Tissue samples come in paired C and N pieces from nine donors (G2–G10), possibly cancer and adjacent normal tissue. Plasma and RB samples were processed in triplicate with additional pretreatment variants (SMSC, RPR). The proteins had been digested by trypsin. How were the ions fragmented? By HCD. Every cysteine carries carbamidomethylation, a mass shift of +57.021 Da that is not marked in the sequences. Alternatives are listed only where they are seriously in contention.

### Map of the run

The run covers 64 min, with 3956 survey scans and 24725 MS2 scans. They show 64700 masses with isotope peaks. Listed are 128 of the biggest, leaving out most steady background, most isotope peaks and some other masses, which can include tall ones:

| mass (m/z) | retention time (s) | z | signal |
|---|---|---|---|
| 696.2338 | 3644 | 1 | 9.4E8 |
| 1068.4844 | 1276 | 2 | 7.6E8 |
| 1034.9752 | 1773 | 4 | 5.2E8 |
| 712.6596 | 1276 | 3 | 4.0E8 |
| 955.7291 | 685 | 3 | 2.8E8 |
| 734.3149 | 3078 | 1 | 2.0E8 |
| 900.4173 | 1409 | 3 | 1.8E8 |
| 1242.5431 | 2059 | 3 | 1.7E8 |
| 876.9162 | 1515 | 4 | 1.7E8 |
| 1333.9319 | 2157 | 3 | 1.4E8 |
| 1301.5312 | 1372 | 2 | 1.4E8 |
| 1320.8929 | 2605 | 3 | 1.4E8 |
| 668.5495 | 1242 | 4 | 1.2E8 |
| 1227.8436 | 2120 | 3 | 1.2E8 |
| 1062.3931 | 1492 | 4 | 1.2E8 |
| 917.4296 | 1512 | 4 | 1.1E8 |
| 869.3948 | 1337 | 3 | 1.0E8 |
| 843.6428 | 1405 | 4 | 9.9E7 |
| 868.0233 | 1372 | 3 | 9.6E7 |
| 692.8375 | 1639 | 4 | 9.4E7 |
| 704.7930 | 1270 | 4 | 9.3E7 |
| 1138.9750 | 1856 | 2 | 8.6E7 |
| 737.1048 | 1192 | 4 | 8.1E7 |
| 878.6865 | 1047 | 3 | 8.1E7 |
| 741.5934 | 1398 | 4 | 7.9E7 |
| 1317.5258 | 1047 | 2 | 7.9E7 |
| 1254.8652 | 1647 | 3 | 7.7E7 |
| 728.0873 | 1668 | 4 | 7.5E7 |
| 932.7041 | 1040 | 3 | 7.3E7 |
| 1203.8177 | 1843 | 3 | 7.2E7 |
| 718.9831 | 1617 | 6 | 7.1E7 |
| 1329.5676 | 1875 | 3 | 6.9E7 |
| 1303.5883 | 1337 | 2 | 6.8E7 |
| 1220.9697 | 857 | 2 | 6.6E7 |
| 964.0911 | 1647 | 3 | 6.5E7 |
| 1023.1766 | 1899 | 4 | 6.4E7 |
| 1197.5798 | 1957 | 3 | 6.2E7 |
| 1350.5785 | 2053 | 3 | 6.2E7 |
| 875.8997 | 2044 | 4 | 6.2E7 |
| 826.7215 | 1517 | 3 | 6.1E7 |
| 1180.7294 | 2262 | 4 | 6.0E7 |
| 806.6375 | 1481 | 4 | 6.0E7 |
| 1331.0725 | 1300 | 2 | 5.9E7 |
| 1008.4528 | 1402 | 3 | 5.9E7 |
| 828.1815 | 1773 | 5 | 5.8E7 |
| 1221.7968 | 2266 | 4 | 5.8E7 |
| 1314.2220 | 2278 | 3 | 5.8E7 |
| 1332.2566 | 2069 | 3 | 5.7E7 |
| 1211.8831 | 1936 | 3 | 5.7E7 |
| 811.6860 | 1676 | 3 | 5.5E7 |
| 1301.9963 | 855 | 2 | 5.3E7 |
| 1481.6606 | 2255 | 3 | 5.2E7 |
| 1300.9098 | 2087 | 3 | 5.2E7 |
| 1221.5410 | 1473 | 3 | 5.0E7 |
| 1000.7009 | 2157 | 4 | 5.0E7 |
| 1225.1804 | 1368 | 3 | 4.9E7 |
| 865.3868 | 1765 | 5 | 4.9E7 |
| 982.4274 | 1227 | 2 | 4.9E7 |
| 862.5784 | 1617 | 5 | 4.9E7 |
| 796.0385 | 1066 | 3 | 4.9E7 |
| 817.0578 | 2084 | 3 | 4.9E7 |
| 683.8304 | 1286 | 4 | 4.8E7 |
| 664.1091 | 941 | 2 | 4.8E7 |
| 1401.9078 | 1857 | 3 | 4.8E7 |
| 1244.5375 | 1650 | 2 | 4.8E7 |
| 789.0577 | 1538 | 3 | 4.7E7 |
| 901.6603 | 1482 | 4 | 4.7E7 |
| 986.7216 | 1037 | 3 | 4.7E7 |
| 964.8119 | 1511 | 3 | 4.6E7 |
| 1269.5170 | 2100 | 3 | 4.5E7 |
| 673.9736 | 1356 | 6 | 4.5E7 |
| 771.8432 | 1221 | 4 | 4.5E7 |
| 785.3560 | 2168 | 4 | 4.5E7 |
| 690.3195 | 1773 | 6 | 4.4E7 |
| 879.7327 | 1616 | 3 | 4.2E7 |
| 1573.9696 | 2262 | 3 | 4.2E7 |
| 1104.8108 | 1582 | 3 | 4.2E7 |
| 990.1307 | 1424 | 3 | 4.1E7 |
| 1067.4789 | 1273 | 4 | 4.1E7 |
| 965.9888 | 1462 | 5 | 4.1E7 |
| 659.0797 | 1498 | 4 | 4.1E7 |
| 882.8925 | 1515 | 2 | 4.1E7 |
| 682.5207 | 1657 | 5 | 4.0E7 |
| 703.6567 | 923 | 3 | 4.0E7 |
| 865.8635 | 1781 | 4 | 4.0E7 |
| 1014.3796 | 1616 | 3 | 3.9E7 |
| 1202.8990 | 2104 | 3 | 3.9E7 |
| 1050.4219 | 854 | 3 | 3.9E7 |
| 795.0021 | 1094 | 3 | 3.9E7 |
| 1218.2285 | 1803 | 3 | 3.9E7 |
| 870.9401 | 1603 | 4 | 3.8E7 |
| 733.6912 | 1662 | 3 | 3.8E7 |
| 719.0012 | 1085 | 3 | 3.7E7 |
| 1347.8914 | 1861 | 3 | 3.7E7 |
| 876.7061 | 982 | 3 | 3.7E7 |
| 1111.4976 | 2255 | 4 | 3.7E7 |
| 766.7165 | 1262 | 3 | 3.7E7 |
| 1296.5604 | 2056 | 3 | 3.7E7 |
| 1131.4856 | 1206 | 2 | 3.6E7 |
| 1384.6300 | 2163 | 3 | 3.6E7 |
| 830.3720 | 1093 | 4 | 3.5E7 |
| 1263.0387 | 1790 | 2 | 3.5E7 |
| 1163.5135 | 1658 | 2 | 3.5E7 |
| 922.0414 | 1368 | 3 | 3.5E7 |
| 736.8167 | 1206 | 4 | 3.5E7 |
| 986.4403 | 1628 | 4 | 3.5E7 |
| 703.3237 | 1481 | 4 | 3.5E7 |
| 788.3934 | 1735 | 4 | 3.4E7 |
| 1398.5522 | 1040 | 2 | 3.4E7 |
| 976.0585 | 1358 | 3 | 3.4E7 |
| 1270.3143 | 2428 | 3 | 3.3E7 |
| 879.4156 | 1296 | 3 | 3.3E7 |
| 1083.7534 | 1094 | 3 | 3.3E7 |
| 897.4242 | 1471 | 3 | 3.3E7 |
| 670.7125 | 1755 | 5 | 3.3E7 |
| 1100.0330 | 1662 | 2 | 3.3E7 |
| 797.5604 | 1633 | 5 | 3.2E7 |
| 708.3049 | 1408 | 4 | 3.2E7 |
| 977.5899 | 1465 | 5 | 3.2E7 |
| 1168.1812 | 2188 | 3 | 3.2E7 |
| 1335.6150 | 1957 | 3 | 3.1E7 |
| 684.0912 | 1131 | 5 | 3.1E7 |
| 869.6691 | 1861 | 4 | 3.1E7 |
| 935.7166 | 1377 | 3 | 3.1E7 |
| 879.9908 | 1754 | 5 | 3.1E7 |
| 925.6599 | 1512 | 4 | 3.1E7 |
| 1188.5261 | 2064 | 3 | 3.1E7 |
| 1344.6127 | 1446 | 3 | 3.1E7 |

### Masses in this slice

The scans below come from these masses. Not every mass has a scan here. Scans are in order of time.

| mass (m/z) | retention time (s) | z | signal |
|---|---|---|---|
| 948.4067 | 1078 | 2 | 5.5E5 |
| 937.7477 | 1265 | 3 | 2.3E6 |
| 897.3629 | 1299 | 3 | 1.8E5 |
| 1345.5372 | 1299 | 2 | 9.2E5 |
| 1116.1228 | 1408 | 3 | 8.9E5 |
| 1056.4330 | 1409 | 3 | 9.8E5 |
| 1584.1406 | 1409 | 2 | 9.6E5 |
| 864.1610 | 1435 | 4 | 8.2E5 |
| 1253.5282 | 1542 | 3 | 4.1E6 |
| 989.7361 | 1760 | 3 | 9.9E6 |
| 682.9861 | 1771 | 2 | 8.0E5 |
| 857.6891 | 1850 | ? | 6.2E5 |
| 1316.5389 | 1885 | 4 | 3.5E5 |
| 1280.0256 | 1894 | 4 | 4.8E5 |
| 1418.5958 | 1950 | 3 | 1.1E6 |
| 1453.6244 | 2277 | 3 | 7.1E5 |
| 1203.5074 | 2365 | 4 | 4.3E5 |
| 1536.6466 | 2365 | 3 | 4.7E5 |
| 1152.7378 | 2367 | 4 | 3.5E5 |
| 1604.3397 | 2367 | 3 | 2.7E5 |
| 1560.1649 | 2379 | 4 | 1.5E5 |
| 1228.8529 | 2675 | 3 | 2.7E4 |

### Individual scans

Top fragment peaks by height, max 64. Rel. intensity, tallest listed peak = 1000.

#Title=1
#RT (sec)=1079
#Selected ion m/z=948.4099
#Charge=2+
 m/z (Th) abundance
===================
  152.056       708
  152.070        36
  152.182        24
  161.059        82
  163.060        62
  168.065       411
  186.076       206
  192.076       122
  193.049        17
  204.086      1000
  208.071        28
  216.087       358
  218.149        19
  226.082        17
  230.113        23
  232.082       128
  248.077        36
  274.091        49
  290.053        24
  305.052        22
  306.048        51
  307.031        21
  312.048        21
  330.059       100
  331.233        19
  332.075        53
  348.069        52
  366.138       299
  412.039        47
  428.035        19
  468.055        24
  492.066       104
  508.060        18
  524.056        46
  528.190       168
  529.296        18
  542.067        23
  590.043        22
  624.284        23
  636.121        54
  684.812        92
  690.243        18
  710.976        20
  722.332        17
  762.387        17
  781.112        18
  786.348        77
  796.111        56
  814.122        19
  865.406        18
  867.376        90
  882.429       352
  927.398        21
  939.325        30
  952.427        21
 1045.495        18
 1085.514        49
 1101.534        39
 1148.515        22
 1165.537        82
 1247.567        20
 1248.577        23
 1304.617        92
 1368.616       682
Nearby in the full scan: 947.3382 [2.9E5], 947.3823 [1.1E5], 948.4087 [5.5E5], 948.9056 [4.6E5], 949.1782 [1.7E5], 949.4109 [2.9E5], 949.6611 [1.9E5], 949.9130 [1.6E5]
Peak annotations: {"218.149": "y2", "331.233": "y3", "722.332": "y6", "952.427": "y8", "529.296": "y5-CH4SO", "168.065": "ox HexNAc-2H2O", "186.076": "ox HexNAc-H2O", "204.086": "ox HexNAc", "366.138": "ox HexHexNAc", "528.190": "ox Hex2HexNAc", "684.812": "Y1²⁺", "786.348": "Y2²⁺", "867.376": "Y3²⁺", "1165.537": "Y0", "1368.616": "Y1"}
Candidate peptides:
1) VNETEM[Oxidation]DIAK with an N-glycan of about 730 Da, composition not settled - 0.90

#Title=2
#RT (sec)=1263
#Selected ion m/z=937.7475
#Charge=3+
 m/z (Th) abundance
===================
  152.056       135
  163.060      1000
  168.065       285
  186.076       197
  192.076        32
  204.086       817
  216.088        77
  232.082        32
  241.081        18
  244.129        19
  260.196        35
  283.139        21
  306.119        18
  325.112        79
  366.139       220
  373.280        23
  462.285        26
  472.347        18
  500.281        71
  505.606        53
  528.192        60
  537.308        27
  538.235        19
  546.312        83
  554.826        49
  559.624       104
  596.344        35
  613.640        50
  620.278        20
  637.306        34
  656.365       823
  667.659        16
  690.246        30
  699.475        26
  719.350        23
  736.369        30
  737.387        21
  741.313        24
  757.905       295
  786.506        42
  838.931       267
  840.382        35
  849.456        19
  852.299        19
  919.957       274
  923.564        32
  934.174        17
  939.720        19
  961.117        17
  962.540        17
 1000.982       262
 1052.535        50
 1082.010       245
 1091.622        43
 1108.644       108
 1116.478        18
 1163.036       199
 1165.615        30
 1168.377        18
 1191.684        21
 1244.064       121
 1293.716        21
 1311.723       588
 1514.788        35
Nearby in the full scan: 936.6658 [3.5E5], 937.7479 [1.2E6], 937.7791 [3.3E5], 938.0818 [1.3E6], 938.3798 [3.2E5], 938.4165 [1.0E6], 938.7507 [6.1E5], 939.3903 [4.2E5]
Peak annotations: {"260.196": "y2", "373.280": "y3", "472.347": "y4", "699.475": "y7", "786.506": "y8", "923.564": "y9", "462.285": "y9²⁺", "538.235": "b6", "637.306": "b7", "736.369": "b8", "849.456": "b9", "962.540": "b10", "306.119": "b3-NH3", "620.278": "b7-NH3", "719.350": "b8-NH3", "168.065": "ox HexNAc-2H2O", "186.076": "ox HexNAc-H2O", "204.086": "ox HexNAc", "366.139": "ox HexHexNAc", "505.606": "Y2³⁺", "528.192": "ox Hex2HexNAc", "554.826": "Y0²⁺", "559.624": "Y3³⁺", "613.640": "Y4³⁺", "656.365": "Y1²⁺", "667.659": "Y5³⁺", "757.905": "Y2²⁺", "838.931": "Y3²⁺", "919.957": "Y4²⁺", "1000.982": "Y5²⁺", "1108.644": "Y0", "1311.723": "Y1", "1514.788": "Y2"}
Candidate peptides:
1) AN[Glycan:HexNAc2Hex8]HSGAVVLLK - 0.90

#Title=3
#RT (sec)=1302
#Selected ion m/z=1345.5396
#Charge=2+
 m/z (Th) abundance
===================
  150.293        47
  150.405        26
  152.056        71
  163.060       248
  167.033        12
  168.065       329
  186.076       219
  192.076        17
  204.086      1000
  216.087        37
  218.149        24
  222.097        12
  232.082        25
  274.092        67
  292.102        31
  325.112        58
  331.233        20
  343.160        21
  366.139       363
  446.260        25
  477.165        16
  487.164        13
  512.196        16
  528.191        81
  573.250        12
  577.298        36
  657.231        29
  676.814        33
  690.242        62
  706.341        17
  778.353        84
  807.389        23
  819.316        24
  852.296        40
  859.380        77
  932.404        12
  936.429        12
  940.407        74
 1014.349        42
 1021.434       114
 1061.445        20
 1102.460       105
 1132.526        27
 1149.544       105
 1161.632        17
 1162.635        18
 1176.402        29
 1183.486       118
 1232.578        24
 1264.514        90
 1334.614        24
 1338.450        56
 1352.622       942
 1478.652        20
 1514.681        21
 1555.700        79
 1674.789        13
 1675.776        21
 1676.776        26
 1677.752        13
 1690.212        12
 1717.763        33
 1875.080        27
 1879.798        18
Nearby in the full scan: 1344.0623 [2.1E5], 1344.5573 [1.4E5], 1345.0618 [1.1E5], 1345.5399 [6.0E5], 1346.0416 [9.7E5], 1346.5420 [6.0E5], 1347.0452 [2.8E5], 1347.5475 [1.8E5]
Peak annotations: {"218.149": "y2", "331.233": "y3", "446.260": "y4", "577.298": "y5", "706.341": "y6", "807.389": "y7", "936.429": "y8", "343.160": "b3", "573.250": "b5", "819.316": "b7", "932.404": "b8", "168.065": "ox HexNAc-2H2O", "186.076": "ox HexNAc-H2O", "204.086": "ox HexNAc", "366.139": "ox HexHexNAc", "528.191": "ox Hex2HexNAc", "676.814": "Y1²⁺", "778.353": "Y2²⁺", "859.380": "Y3²⁺", "940.407": "Y4²⁺", "1021.434": "Y5²⁺", "1149.544": "Y0", "1352.622": "Y1", "1555.700": "Y2", "1717.763": "Y3", "1879.798": "Y4", "477.165": "internal TEMD"}
Candidate peptides:
1) VNETEMDIAK plus an N-glycan near 1541 Da; its composition is open - 0.90

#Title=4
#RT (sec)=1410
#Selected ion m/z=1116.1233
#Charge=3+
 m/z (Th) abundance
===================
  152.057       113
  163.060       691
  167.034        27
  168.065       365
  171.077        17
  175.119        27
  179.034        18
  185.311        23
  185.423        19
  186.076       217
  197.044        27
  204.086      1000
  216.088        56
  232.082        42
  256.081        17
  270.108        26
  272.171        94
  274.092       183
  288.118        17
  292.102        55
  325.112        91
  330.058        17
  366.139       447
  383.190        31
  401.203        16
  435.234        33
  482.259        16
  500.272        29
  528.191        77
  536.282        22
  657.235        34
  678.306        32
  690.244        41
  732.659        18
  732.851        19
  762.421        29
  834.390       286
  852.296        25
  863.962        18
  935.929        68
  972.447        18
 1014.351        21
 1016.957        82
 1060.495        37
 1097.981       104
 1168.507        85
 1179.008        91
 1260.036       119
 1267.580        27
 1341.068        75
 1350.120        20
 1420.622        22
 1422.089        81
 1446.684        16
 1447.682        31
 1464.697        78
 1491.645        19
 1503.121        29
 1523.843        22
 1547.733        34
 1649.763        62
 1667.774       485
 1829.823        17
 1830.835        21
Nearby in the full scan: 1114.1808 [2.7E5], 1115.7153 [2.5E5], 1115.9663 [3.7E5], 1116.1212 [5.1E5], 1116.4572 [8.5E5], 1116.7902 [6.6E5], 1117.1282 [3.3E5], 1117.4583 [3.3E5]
Peak annotations: {"175.119": "y1", "272.171": "y2", "435.234": "y3", "536.282": "y4", "288.118": "b3", "401.203": "b4", "500.272": "b5", "270.108": "b3-H2O", "383.190": "b4-H2O", "482.259": "b5-H2O", "168.065": "ox HexNAc-2H2O", "186.076": "ox HexNAc-H2O", "204.086": "ox HexNAc", "274.092": "ox NeuAc-H2O", "292.102": "ox NeuAc", "366.139": "ox HexHexNAc", "528.191": "ox Hex2HexNAc", "657.235": "ox HexHexNAcNeuAc", "678.306": "Y3³⁺", "732.851": "Y0²⁺", "834.390": "Y1²⁺", "935.929": "Y2²⁺", "1016.957": "Y3²⁺", "1097.981": "Y4²⁺", "1179.008": "Y5²⁺", "1464.697": "Y0", "1667.774": "Y1"}
Candidate peptides:
1) EASIVGENETYPR carrying about 1882 Da of N-glycan of unsettled composition - 0.90

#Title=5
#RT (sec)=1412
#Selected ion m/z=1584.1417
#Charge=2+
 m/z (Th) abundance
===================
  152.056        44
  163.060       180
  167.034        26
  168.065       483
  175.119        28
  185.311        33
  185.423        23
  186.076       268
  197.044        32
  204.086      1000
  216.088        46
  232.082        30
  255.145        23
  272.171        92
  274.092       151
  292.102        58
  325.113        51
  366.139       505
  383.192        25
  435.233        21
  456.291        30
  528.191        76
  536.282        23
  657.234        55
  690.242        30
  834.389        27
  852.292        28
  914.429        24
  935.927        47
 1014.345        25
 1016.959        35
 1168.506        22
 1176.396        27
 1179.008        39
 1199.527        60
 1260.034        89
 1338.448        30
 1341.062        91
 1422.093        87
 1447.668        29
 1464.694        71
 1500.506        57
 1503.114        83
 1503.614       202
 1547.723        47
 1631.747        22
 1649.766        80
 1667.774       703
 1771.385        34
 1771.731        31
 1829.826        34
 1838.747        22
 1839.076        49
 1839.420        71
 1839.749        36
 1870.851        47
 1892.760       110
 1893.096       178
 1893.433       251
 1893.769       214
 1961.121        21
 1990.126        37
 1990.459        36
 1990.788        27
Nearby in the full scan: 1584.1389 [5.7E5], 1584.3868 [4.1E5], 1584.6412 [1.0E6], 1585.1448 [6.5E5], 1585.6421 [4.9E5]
Peak annotations: {"175.119": "y1", "272.171": "y2", "435.233": "y3", "536.282": "y4", "255.145": "y2-NH3", "383.192": "b4-H2O", "168.065": "ox HexNAc-2H2O", "186.076": "ox HexNAc-H2O", "204.086": "ox HexNAc", "366.139": "ox HexHexNAc", "528.191": "ox Hex2HexNAc", "834.389": "Y1²⁺", "935.927": "Y2²⁺", "1016.959": "Y3²⁺", "1179.008": "Y5²⁺", "1464.694": "Y0", "1667.774": "Y1", "1870.851": "Y2"}
Candidate peptides:
1) EASIVGENETYPR carrying about 1703 Da of N-glycan of unsettled composition - 0.90

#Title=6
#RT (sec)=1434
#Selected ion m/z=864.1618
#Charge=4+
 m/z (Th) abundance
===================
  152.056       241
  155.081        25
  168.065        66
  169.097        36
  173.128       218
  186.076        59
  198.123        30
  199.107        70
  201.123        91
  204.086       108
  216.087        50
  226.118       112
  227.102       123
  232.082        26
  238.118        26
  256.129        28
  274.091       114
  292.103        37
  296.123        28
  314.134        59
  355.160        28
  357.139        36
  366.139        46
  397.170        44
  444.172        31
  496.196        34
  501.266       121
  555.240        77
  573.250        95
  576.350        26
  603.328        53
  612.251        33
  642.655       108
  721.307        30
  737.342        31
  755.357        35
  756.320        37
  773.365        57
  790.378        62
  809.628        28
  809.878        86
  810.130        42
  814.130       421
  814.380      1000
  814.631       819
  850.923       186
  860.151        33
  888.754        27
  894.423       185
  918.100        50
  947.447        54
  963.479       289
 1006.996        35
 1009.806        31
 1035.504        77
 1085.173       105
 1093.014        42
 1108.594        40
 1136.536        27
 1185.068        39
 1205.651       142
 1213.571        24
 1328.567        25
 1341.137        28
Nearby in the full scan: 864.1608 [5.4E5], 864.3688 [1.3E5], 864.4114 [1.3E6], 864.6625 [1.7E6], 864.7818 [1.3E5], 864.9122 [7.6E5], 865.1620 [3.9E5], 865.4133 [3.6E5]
Peak annotations: {"501.266": "y4", "1108.594": "y10", "1205.651": "y11", "603.328": "y11²⁺", "850.923": "y15²⁺", "963.479": "y17²⁺", "642.655": "y17³⁺", "1006.996": "y18²⁺", "1035.504": "y19²⁺", "1093.014": "y20²⁺", "1136.536": "y21²⁺", "1185.068": "y22²⁺", "790.378": "y22³⁺", "1213.571": "y23²⁺", "1341.137": "y26²⁺", "894.423": "y26³⁺", "918.100": "y27³⁺", "1009.806": "y30³⁺", "1085.173": "y32³⁺", "814.130": "y32⁴⁺", "201.123": "b2", "773.365": "b8", "755.357": "b8-H2O", "173.128": "a2", "238.118": "internal SAP-H2O", "256.129": "internal SAP", "296.123": "internal PES-H2O", "314.134": "internal PES", "355.160": "internal EPQ", "357.139": "internal GPSD", "444.172": "internal PSDGS", "496.196": "internal PCTH", "573.250": "internal PESTSA", "576.350": "internal PPGPVK", "721.307": "internal PQPCTH", "814.380": "y32⁴⁺ iso1", "814.631": "y32⁴⁺ iso2"}
Candidate peptides:
1) SLPESTSAPASGPSDGSPQPCTHPPGPVKEPQEK - 0.90

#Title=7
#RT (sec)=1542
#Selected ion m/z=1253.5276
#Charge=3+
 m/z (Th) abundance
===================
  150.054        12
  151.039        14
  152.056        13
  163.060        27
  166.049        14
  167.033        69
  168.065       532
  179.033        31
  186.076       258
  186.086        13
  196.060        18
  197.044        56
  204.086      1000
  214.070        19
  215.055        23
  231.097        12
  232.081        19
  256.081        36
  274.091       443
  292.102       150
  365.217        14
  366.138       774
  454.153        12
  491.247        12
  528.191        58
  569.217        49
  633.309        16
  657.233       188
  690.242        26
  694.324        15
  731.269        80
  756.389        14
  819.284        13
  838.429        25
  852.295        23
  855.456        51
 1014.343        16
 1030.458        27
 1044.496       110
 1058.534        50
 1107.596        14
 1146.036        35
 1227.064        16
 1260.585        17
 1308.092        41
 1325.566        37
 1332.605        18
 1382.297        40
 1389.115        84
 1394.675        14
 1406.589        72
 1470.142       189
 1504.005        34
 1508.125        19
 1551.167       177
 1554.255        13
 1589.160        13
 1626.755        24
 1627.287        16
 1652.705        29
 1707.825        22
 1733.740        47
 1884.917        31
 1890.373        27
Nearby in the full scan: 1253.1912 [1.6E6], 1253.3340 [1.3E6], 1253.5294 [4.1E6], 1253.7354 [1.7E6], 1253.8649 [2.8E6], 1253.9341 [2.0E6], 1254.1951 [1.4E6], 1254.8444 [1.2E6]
Peak annotations: {"491.247": "y4", "855.456": "y8", "186.086": "b2", "756.389": "b7", "1030.458": "b9", "1394.675": "b13", "838.429": "y8-NH3", "168.065": "ox HexNAc-2H2O", "186.076": "ox HexNAc-H2O", "204.086": "ox HexNAc", "274.091": "ox NeuAc-H2O", "292.102": "ox NeuAc", "366.138": "ox HexHexNAc", "528.191": "ox Hex2HexNAc", "657.233": "ox HexHexNAcNeuAc", "1044.496": "Y1²⁺", "1146.036": "Y2²⁺", "1227.064": "Y3²⁺", "1308.092": "Y4²⁺", "1389.115": "Y5²⁺", "1884.917": "Y0", "231.097": "internal TE", "365.217": "internal PPAV"}
Candidate peptides:
1) GQTEIQVNCPPAVTEN[Glycan:HexNAc3Hex6NeuAc1]K isolated at M+1 - 0.90

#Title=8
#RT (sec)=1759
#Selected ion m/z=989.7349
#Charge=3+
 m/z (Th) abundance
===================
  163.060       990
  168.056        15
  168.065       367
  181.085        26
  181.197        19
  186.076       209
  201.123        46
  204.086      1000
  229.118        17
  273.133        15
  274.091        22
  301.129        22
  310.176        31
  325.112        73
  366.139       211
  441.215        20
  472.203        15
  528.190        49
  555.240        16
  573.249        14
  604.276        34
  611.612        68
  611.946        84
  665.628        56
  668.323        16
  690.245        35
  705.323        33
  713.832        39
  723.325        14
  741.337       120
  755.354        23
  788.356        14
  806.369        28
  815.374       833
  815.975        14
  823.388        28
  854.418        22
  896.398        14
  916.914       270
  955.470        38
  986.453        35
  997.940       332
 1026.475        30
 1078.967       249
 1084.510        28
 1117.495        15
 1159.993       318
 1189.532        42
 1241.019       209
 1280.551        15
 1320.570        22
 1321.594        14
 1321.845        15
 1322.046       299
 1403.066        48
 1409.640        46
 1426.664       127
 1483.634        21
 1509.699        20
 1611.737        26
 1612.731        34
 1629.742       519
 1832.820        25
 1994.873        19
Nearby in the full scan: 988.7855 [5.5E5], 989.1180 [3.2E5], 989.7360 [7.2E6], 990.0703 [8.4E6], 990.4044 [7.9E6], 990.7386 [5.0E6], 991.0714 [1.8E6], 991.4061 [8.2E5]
Peak annotations: {"310.176": "y2", "441.215": "y3", "604.276": "y4", "741.337": "y5", "854.418": "y6", "955.470": "y7", "1084.510": "y8", "229.118": "b2", "472.203": "b4", "573.249": "b5", "823.388": "b7", "986.453": "b8", "1117.495": "b9", "1280.551": "b10", "555.240": "b5-H2O", "668.323": "b6-H2O", "806.369": "b7-NH3", "201.123": "a2", "168.065": "ox HexNAc-2H2O", "186.076": "ox HexNAc-H2O", "204.086": "ox HexNAc", "366.139": "ox HexHexNAc", "528.190": "ox Hex2HexNAc", "611.612": "Y2³⁺", "665.628": "Y3³⁺", "713.832": "Y0²⁺", "815.374": "Y1²⁺", "916.914": "Y2²⁺", "997.940": "Y3²⁺", "1078.967": "Y4²⁺", "1159.993": "Y5²⁺", "1426.664": "Y0", "1629.742": "Y1", "1832.820": "Y2", "1994.873": "Y3", "273.133": "internal HY-CO", "301.129": "internal HY", "611.946": "Y2³⁺ iso1"}
Candidate peptides:
1) DLN[Glycan:HexNAc2Hex7]ETIHYMYK - 0.90

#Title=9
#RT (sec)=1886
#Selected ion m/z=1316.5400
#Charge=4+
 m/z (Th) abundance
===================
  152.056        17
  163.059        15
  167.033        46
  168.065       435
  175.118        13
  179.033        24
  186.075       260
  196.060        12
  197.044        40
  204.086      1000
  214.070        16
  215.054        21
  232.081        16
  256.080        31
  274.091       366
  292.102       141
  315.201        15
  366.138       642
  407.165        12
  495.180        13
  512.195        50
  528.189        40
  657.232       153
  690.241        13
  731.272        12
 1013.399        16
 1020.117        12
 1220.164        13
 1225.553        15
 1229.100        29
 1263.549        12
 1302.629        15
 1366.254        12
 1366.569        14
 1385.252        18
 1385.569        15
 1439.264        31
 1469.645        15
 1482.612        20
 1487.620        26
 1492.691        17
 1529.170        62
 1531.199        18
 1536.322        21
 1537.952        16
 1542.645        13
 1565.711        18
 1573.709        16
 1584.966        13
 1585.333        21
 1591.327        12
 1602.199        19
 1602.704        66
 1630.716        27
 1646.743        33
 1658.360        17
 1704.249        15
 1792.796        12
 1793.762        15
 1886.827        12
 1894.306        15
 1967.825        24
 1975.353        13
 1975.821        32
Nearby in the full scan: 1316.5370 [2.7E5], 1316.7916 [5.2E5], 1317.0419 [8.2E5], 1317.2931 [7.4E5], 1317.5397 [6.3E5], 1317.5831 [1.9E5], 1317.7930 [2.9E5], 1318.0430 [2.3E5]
Peak annotations: no assignments
Candidate peptides: not identified

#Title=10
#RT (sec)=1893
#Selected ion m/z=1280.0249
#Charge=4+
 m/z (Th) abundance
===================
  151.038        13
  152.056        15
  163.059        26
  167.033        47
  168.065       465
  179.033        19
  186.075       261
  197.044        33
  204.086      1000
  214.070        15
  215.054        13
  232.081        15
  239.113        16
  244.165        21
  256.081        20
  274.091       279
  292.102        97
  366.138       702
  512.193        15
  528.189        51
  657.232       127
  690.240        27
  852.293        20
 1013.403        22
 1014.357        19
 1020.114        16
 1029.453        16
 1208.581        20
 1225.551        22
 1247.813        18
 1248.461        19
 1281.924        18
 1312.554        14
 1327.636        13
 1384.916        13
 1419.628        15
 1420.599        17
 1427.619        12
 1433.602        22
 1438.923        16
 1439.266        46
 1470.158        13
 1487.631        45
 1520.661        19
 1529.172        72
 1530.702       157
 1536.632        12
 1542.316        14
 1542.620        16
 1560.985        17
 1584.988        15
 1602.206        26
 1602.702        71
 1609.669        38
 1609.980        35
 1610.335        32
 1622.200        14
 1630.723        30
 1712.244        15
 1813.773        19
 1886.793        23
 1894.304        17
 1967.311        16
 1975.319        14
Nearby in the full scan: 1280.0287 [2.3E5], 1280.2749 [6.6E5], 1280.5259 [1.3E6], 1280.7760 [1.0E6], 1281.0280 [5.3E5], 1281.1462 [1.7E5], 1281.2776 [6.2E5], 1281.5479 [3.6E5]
Peak annotations: no assignments
Candidate peptides: not identified

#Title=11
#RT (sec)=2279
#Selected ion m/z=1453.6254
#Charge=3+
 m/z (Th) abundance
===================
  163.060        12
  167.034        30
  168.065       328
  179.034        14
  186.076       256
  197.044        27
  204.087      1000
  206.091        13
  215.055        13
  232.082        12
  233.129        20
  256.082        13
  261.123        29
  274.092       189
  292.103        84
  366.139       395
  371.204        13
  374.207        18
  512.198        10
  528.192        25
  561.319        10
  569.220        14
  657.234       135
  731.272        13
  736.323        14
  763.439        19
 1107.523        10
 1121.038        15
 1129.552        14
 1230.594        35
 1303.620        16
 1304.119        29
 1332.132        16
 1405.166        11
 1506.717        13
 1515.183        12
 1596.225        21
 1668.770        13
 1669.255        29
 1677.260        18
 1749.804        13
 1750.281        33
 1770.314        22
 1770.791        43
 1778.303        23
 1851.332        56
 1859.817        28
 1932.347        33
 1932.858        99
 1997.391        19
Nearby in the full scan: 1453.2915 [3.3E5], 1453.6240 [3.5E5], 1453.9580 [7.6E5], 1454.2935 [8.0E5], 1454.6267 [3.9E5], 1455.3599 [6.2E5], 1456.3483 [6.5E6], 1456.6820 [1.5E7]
Peak annotations: no assignments
Candidate peptides: none found

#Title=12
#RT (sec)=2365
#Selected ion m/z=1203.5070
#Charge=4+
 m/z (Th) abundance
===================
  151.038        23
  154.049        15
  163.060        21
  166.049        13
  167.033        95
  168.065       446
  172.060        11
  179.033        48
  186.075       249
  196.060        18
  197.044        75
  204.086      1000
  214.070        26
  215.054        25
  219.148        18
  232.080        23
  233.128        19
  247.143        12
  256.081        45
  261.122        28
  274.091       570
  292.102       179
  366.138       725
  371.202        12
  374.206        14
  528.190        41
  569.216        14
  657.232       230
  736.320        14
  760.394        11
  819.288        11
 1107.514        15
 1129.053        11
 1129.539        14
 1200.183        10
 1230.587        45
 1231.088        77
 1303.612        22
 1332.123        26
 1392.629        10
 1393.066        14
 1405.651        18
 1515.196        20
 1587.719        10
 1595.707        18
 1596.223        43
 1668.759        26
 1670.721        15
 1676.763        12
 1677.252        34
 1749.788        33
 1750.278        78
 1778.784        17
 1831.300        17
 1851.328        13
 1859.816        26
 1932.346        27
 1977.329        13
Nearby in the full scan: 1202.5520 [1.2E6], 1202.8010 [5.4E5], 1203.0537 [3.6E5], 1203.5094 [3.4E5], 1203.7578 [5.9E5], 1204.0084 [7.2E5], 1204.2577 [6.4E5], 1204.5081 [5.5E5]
Peak annotations: {"371.202": "y3", "736.320": "y6", "1107.514": "y10", "247.143": "b2", "1303.612": "y12-NH3", "219.148": "a2", "168.065": "ox HexNAc-2H2O", "186.075": "ox HexNAc-H2O", "204.086": "ox HexNAc", "274.091": "ox NeuAc-H2O", "292.102": "ox NeuAc", "366.138": "ox HexHexNAc", "528.190": "ox Hex2HexNAc", "657.232": "ox HexHexNAcNeuAc", "1129.053": "Y0²⁺", "1230.587": "Y1²⁺", "1332.123": "Y2²⁺", "233.128": "internal PY-CO", "261.122": "internal PY", "374.206": "internal PYI", "1231.088": "Y1²⁺ iso1"}
Candidate peptides:
1) VFPYISVMVNN[Glycan:HexNAc5Hex5Fuc1NeuAc2]GSLSYDHSK - 0.90

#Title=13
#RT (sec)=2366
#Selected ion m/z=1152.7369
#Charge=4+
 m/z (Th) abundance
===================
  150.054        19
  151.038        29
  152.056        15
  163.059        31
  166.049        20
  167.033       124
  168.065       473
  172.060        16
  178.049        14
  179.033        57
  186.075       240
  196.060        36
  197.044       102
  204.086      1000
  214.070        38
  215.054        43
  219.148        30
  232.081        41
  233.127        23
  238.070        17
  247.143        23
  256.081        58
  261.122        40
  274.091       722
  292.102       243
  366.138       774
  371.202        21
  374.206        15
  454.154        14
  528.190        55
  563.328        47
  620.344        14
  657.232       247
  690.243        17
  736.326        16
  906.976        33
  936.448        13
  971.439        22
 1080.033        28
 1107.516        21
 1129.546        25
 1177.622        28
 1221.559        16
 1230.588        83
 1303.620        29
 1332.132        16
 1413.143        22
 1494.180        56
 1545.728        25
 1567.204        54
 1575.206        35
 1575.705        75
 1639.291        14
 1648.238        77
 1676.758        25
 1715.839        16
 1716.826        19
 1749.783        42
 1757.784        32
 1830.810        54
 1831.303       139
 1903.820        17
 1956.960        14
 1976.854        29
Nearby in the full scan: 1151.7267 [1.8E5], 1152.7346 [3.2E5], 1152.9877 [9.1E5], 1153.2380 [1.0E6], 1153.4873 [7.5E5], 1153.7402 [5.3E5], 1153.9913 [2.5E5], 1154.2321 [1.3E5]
Peak annotations: {"371.202": "y3", "736.326": "y6", "936.448": "y8", "1107.516": "y10", "1221.559": "y11", "247.143": "b2", "620.344": "b5", "219.148": "a2", "168.065": "ox HexNAc-2H2O", "186.075": "ox HexNAc-H2O", "204.086": "ox HexNAc", "274.091": "ox NeuAc-H2O", "292.102": "ox NeuAc", "366.138": "ox HexHexNAc", "528.190": "ox Hex2HexNAc", "657.232": "ox HexHexNAcNeuAc", "1230.588": "Y1²⁺", "1303.620": "Y1+Fuc²⁺", "1332.132": "Y2²⁺", "1413.143": "Y3²⁺", "1494.180": "Y4²⁺", "1575.206": "Y5²⁺", "233.127": "internal PY-CO", "261.122": "internal PY", "374.206": "internal PYI", "1575.705": "Y5²⁺ iso1"}
Candidate peptides:
1) VFPYISVMVNN[Glycan:HexNAc4Hex5Fuc1NeuAc2]GSLSYDHSK - 0.90

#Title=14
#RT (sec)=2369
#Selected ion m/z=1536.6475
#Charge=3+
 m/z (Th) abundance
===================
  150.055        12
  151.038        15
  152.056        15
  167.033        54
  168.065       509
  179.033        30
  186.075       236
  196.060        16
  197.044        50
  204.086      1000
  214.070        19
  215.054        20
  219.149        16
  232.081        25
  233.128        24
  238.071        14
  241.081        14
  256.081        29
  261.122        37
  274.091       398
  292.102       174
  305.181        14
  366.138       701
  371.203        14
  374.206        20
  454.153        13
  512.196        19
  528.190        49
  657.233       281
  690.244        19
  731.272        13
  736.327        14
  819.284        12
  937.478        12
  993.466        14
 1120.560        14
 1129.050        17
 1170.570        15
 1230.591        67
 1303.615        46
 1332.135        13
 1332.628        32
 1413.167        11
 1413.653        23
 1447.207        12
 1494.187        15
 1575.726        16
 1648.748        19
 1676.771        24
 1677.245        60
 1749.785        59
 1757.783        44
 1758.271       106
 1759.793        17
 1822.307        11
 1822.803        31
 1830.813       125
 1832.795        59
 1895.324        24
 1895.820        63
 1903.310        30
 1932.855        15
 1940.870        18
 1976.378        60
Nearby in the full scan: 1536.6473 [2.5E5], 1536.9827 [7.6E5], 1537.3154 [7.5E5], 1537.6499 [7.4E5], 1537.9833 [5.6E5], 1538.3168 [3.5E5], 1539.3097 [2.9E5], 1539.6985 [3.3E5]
Peak annotations: {"371.203": "y3", "736.327": "y6", "993.466": "y9", "937.478": "b8", "1303.615": "y12-NH3", "219.149": "a2", "168.065": "ox HexNAc-2H2O", "186.075": "ox HexNAc-H2O", "204.086": "ox HexNAc", "274.091": "ox NeuAc-H2O", "292.102": "ox NeuAc", "366.138": "ox HexHexNAc", "512.196": "ox HexHexNAcFuc", "528.190": "ox Hex2HexNAc", "657.233": "ox HexHexNAcNeuAc", "1129.050": "Y0²⁺", "1230.591": "Y1²⁺", "1332.135": "Y2²⁺", "1413.167": "Y3²⁺", "1494.187": "Y4²⁺", "233.128": "internal PY-CO", "261.122": "internal PY", "374.206": "internal PYI", "1332.628": "Y2²⁺ iso1"}
Candidate peptides:
1) VFPYISVMVNN[Glycan:HexNAc4Hex5Fuc1NeuAc2]GSLSYDHSK - 0.90

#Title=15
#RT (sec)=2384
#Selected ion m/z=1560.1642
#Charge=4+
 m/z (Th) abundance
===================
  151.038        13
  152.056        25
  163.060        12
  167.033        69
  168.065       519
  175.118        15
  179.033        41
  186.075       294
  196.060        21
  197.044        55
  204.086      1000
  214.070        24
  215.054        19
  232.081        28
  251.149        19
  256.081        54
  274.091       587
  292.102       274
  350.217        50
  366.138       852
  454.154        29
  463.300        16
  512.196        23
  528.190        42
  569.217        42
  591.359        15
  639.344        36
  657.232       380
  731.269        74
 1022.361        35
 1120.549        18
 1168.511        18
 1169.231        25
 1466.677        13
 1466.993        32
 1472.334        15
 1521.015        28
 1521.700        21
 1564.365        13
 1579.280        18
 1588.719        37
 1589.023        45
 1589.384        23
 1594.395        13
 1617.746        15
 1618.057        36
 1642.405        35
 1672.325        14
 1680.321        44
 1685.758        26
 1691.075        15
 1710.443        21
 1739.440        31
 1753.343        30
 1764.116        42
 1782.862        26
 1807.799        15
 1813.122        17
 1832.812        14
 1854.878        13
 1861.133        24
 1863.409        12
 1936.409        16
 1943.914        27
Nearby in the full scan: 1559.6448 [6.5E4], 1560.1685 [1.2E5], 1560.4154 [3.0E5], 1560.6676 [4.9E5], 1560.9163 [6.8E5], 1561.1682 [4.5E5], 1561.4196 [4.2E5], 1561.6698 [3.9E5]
Peak annotations: no assignments
Candidate peptides: unidentified

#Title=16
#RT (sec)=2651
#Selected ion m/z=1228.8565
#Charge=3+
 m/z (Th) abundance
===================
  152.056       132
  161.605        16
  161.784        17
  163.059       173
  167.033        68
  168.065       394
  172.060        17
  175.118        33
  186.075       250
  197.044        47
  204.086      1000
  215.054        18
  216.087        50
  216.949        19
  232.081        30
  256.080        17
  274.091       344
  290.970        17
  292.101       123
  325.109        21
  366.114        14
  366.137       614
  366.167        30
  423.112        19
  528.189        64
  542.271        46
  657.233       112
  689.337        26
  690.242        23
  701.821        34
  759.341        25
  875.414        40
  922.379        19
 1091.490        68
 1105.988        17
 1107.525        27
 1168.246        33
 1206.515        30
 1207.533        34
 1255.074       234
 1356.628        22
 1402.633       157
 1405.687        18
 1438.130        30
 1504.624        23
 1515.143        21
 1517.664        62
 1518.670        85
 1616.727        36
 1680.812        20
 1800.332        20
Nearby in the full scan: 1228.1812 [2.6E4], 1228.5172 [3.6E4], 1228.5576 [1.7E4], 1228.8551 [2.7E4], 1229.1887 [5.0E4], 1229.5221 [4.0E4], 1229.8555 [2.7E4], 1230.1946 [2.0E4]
Peak annotations: {"175.118": "y1", "542.271": "y4", "689.337": "y5", "875.414": "y6", "1091.490": "y8", "1206.515": "y9", "1402.633": "y11", "701.821": "y11²⁺", "1517.664": "y12", "759.341": "y12²⁺", "1616.727": "y13", "168.065": "ox HexNAc-2H2O", "186.075": "ox HexNAc-H2O", "204.086": "ox HexNAc", "366.137": "ox HexHexNAc", "528.189": "ox Hex2HexNAc", "1255.074": "Y1²⁺", "1518.670": "Y4²⁺"}
Candidate peptides:
1) FLNDSIVDPVDSEWFGFYR with an N-glycan of about 1378 Da, composition not settled - 0.90

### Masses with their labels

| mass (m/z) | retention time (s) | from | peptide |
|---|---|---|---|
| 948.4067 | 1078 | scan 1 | VNETEM[Oxidation]DIAK carrying about 730 Da of N-glycan of unsettled composition |
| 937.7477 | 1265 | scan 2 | AN[Glycan:HexNAc2Hex8]HSGAVVLLK |
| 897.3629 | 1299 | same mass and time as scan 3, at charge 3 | VNETEMDIAK carrying about 1541 Da of N-glycan of unsettled composition |
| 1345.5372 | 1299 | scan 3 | VNETEMDIAK with an N-glycan of about 1541 Da, composition not settled |
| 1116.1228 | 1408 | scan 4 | EASIVGENETYPR carrying about 1882 Da of N-glycan of unsettled composition |
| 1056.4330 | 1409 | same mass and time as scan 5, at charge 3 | EASIVGENETYPR plus an N-glycan near 1703 Da; its composition is open |
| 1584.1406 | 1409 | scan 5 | EASIVGENETYPR, glycosylated (about 1703 Da of glycan, composition uncertain) |
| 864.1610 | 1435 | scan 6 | SLPESTSAPASGPSDGSPQPCTHPPGPVKEPQEK |
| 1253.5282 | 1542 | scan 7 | GQTEIQVNCPPAVTEN[Glycan:HexNAc3Hex6NeuAc1]K isolated at M+1 |
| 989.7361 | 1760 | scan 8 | DLN[Glycan:HexNAc2Hex7]ETIHYMYK |
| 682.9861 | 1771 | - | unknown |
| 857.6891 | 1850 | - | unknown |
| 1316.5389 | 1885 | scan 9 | unknown |
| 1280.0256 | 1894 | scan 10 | unknown |
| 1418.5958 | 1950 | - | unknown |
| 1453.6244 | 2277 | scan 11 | unknown |
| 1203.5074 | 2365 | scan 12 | VFPYISVMVNN[Glycan:HexNAc5Hex5Fuc1NeuAc2]GSLSYDHSK |
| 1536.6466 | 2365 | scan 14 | VFPYISVMVNN[Glycan:HexNAc4Hex5Fuc1NeuAc2]GSLSYDHSK |
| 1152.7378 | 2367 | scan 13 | VFPYISVMVNN[Glycan:HexNAc4Hex5Fuc1NeuAc2]GSLSYDHSK |
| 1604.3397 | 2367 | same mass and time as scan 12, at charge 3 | VFPYISVMVNN[Glycan:HexNAc5Hex5Fuc1NeuAc2]GSLSYDHSK |
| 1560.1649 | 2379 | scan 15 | unknown |
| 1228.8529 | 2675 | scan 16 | FLNDSIVDPVDSEWFGFYR carrying about 1378 Da of N-glycan of unsettled composition |